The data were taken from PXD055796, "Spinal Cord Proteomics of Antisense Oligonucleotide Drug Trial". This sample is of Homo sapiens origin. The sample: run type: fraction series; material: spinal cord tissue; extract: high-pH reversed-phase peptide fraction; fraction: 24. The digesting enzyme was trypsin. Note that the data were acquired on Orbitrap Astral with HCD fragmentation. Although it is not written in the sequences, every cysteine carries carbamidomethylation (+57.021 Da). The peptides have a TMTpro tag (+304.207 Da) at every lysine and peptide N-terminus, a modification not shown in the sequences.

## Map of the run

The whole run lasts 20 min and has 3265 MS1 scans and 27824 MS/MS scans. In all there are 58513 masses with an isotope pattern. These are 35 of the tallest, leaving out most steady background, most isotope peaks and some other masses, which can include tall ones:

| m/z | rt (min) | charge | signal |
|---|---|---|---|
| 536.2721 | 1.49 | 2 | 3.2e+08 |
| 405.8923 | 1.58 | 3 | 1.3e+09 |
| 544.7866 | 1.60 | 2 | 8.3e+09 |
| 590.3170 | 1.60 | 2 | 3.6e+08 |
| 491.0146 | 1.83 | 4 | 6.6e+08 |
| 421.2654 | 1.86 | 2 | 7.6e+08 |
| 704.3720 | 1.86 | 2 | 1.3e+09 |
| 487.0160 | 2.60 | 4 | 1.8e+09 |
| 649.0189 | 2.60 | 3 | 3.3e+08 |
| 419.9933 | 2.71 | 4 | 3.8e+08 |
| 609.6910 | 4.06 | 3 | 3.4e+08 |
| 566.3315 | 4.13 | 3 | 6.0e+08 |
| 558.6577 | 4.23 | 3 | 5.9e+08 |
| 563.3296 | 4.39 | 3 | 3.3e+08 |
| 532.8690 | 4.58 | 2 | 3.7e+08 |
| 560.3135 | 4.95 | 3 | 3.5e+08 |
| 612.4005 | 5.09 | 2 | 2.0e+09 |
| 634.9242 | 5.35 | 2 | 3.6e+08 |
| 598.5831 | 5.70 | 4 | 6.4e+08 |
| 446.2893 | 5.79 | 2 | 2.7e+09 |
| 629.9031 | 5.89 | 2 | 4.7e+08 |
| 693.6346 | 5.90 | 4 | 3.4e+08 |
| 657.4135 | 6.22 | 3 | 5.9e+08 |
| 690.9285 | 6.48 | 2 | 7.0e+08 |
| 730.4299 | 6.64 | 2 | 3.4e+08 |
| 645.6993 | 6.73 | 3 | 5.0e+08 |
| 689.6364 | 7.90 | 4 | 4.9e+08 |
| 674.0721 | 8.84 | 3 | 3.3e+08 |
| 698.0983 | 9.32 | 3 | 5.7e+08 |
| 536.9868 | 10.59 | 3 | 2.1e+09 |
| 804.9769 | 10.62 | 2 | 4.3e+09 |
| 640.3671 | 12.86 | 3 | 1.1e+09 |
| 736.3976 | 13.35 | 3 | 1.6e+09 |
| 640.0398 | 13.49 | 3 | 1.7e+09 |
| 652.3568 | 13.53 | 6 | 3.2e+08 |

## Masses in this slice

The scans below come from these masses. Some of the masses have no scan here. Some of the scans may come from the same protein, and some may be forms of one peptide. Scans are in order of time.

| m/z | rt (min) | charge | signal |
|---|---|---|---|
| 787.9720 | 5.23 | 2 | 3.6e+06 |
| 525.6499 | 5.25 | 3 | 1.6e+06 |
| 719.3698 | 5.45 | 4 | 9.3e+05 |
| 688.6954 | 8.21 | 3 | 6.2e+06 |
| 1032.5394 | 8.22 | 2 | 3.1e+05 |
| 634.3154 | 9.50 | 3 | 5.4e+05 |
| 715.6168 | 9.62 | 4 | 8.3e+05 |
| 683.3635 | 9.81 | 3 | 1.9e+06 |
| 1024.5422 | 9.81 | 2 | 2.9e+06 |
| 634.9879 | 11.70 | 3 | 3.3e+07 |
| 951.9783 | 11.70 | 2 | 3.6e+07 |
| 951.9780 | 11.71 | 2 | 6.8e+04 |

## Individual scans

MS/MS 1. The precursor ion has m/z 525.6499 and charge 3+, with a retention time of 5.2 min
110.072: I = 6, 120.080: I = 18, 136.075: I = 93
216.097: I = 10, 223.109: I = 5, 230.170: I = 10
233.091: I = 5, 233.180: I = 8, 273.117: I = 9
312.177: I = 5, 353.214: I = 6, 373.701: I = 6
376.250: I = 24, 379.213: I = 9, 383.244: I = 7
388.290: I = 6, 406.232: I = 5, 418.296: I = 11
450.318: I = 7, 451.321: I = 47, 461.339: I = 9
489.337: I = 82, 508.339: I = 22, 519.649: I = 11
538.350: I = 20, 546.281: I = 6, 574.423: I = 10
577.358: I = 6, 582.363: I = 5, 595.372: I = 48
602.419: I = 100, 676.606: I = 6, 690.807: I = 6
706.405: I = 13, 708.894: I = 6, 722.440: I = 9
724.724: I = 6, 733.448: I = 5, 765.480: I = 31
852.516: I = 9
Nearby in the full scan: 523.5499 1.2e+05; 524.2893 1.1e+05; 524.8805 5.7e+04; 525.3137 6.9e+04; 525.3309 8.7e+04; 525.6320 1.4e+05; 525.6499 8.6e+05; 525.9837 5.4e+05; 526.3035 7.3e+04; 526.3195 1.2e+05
Fragment assignments: 451.321 is y1 | 538.350 is y2 | 595.372 is y3 | 376.250 is b1 | 489.337 is b2 | 602.419 is b3 | 765.480 is b4 | 852.516 is b5 | 577.358 is y3-H2O | 706.405 is y4-NH3 | 353.214 is y4-H2O(2+) | 461.339 is a2 | 574.423 is a3 | 519.649 is parent-H2O(3+) | 216.097 is int(SQ) | 273.117 is int(SQG) | 136.075 is imm(Y)
Candidate: ALLYSQGSK
Est. probability: 99%
Source protein: Prostaglandin-H2 D-isomerase (PTGDS, P41222)

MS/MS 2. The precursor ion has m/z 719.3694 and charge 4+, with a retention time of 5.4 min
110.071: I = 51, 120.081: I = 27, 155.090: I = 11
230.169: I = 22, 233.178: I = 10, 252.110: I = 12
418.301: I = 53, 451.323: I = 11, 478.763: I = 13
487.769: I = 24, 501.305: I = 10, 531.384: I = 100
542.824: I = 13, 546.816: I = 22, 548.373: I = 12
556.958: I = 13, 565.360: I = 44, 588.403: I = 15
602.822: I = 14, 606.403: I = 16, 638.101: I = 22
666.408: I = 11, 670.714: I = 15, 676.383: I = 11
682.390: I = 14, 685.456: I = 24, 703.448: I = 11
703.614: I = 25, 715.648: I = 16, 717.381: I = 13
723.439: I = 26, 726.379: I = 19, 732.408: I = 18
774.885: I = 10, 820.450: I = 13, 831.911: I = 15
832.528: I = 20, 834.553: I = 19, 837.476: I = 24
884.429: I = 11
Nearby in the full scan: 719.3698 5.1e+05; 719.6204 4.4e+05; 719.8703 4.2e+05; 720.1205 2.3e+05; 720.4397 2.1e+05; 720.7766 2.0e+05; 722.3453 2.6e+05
Fragment assignments: 451.323 is y1 | 565.360 is y3 | 666.408 is y4 | 723.439 is y5 | 837.476 is y6 | 487.769 is y7(2+) | 418.301 is b1 | 531.384 is b2 | 685.456 is b4 | 832.528 is b5 | 820.450 is y6-NH3 | 478.763 is y7-H2O(2+) | 252.110 is int(HN) | 110.071 is imm(H) | 120.081 is imm(F)
Candidate: IIPGFM(+15.99)CQGGDFTRHNGTGGK
Est. probability: 98%
Source protein: Peptidyl-prolyl cis-trans isomerase A (PPIA, P62937)

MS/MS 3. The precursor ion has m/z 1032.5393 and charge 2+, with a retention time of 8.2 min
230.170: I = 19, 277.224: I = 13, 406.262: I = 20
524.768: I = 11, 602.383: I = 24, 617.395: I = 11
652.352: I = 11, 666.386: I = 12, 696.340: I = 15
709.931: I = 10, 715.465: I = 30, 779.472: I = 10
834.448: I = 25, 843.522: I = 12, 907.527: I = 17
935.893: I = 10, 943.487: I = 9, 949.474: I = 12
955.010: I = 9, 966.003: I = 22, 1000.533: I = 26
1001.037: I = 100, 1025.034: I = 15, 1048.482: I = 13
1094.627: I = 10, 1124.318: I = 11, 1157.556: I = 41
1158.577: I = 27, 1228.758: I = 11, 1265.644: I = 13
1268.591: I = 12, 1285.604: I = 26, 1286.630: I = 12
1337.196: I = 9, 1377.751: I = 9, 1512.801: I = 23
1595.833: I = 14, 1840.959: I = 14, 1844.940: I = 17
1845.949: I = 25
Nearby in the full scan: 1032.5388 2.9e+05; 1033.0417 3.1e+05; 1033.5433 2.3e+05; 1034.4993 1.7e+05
Fragment assignments: 1157.556 is y11 | 1285.604 is y12 | 406.262 is b1 | 666.386 is b3 | 779.472 is b4 | 907.527 is b5 | 1268.591 is y12-NH3 | 602.383 is b3-CH4SO | 715.465 is b4-CH4SO | 843.522 is b5-CH4SO
Candidate: TM(+15.99)LLQPAGSLGSYSYR
Est. probability: 90%
Source protein: Prostaglandin-H2 D-isomerase (PTGDS, P41222)

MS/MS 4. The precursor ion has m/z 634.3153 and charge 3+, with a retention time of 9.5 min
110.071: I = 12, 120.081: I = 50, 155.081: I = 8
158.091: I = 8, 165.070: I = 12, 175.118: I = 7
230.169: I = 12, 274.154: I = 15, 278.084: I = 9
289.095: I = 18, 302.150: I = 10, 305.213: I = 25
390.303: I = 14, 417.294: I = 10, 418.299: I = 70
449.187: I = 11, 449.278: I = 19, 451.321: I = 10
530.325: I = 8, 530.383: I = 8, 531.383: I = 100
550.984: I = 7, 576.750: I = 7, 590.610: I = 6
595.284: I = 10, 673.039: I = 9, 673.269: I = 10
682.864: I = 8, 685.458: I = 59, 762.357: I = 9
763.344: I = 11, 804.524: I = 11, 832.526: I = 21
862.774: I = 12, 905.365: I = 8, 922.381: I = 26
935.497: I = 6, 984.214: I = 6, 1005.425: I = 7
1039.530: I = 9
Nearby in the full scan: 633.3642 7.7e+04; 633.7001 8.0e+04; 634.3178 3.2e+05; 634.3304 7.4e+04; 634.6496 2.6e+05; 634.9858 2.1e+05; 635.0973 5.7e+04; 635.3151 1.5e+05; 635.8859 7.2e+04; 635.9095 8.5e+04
Fragment assignments: 175.118 is y1 | 762.357 is y7 | 922.381 is y8 | 418.299 is b1 | 531.383 is b2 | 685.458 is b4 | 832.526 is b5 | 158.091 is y1-NH3 | 905.365 is y8-NH3 | 1005.425 is y9-CH4SO | 390.303 is a1 | 155.081 is int(PG) | 289.095 is int(CQ) | 302.150 is int(PGF) | 449.187 is int(PGFM(+15.99)) | 120.081 is imm(F) | 305.213 is intact tag
Candidate: IIPGFM(+15.99)CQGGDFT(-18.01)R
Est. probability: 35%
Also possible: IIPGFM(+15.99)CQGGD(-18.01)FTR (30%); anything else (35%)
Localization is not certain.
Source protein: Peptidyl-prolyl cis-trans isomerase A (PPIA, P62937) (or a close relative), if the peptide is right

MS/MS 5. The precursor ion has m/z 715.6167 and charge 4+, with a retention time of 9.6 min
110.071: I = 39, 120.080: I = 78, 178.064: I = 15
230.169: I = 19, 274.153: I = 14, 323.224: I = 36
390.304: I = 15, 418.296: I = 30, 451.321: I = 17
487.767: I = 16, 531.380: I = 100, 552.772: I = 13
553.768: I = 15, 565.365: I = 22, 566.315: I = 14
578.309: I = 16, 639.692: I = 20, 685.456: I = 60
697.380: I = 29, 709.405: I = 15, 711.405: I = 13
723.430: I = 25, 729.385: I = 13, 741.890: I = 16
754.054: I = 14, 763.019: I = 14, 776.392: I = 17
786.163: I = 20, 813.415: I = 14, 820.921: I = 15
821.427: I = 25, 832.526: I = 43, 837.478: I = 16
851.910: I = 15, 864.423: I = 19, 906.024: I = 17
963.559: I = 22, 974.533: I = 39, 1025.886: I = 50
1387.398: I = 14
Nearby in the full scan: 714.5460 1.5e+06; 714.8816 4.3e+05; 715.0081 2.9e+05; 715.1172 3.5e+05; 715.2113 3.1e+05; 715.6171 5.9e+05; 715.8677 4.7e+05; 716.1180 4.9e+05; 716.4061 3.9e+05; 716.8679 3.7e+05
Relative to scan 2, this peptide measures about 15.01 Da lighter. The peaks in common include that scan's b1, b2, b4, b5, y1, y3 and y5.
Fragment assignments: 451.321 is y1 | 565.365 is y3 | 723.430 is y5 | 566.315 is y8(2+) | 776.392 is y12(2+) | 418.296 is b1 | 531.380 is b2 | 685.456 is b4 | 832.526 is b5 | 963.559 is b6 | 821.427 is y6-NH3 | 390.304 is a1 | 110.071 is imm(H) | 120.080 is imm(F)
Candidate: IIPGFMCQGGDFTRHN(+0.98)GTGGK
Est. probability: 80%
Also possible: IIPGFMCQ(+0.98)GGDFTRHNGTGGK (10%)
Source protein: Peptidyl-prolyl cis-trans isomerase A (PPIA, P62937)

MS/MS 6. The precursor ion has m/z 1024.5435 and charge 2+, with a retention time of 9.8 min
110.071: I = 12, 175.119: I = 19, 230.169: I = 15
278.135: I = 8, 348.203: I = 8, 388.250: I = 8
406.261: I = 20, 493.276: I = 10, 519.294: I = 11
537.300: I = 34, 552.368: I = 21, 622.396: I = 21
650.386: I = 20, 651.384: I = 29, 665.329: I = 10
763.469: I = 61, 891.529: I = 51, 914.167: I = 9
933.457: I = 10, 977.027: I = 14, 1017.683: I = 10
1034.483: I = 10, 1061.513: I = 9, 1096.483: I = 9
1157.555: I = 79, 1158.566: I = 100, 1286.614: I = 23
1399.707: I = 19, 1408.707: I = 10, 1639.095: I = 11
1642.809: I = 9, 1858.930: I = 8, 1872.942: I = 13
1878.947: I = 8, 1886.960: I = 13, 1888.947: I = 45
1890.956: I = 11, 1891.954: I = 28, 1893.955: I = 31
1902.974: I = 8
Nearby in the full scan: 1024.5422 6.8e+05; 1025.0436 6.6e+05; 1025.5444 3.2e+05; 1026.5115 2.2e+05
Relative to scan 3, the neutral mass is about 15.99 Da lighter. Recurring here: scan 3's b1 and y11. Moved by the same mass: scan 3's b3 to 650.386, b4 to 763.469, b5 to 891.529.
Fragment assignments: 175.119 is y1 | 1157.555 is y11 | 1642.809 is y15 | 406.261 is b1 | 537.300 is b2 | 650.386 is b3 | 763.469 is b4 | 891.529 is b5 | 519.294 is b2-H2O | 622.396 is a3 | 1158.566 is y11+i
Candidate: TMLLQPAGSLGSYSYR
Est. probability: 90%
Source protein: Prostaglandin-H2 D-isomerase (PTGDS, P41222)

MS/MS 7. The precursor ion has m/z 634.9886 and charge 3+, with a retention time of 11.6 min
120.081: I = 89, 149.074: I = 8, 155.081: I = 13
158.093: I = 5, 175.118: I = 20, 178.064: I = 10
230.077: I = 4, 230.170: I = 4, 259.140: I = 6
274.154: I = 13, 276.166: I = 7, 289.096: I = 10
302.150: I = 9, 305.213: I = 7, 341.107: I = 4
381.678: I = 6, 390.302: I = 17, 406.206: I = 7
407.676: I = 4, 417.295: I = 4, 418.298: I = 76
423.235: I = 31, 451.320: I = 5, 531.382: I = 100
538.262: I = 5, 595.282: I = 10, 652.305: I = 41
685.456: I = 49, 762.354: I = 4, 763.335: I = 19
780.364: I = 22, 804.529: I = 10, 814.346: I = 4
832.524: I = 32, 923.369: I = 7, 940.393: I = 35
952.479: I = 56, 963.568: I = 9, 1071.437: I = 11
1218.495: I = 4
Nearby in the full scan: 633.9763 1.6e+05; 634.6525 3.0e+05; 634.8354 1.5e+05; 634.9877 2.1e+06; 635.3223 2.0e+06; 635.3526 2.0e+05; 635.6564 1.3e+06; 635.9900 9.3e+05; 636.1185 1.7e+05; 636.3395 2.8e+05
Compared with scan 2, the neutral mass is about 971.50 Da lighter. The peaks in common include scan 2's b1, b2, b4 and b5.
Fragment assignments: 175.118 is y1 | 276.166 is y2 | 423.235 is y3 | 538.262 is y4 | 595.282 is y5 | 652.305 is y6 | 780.364 is y7 | 940.393 is y8 | 1071.437 is y9 | 1218.495 is y10 | 418.298 is b1 | 531.382 is b2 | 685.456 is b4 | 832.524 is b5 | 963.568 is b6 | 158.093 is y1-NH3 | 259.140 is y2-NH3 | 406.206 is y3-NH3 | 762.354 is y7-H2O | 763.335 is y7-NH3 | 381.678 is y7-H2O(2+) | 923.369 is y8-NH3 | 390.302 is a1 | 804.529 is a5 | 155.081 is int(PG) | 230.077 is int(GGD) | 289.096 is int(CQ) | 302.150 is int(PGF) | 120.081 is imm(F) | 305.213 is intact tag
Candidate: IIPGFMCQGGDFTR
Est. probability: 99%
Source protein: Peptidyl-prolyl cis-trans isomerase A (PPIA, P62937) (or a close relative)

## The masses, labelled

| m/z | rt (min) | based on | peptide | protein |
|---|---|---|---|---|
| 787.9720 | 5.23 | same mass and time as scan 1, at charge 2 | ALLYSQGSK | PTGDS |
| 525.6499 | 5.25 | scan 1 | ALLYSQGSK | PTGDS |
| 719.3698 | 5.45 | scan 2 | IIPGFM(+15.99)CQGGDFTRHNGTGGK | PPIA |
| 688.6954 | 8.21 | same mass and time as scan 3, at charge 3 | TM(+15.99)LLQPAGSLGSYSYR | PTGDS |
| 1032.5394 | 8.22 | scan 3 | TM(+15.99)LLQPAGSLGSYSYR | PTGDS |
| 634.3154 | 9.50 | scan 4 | IIPGFM(+15.99)CQGGDFT(-18.01)R (only a guess) | PPIA (or a close relative), if the peptide is right |
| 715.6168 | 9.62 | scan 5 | IIPGFMCQGGDFTRHN(+0.98)GTGGK (uncertain) | PPIA |
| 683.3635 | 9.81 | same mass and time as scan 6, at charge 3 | TMLLQPAGSLGSYSYR | PTGDS |
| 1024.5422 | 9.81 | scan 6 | TMLLQPAGSLGSYSYR | PTGDS |
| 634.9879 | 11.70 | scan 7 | IIPGFMCQGGDFTR | PPIA (or a close relative) |
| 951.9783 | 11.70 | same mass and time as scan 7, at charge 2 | IIPGFMCQGGDFTR | PPIA (or a close relative) |
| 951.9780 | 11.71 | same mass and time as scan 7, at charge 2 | IIPGFMCQGGDFTR | PPIA (or a close relative) |

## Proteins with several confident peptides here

- Scans 1, 3 and 6: 2 peptides of Prostaglandin-H2 D-isomerase (PTGDS, P41222). These scans cover residues 93-108 and 129-137 of its 190 residues.
- Scans 2, 5 and 7: 2 peptides of Peptidyl-prolyl cis-trans isomerase A (PPIA, P62937). These scans cover residues 56-76 of its 165 residues. 1 of the peptides could also come from a close relative. Scan 4 may belong here too.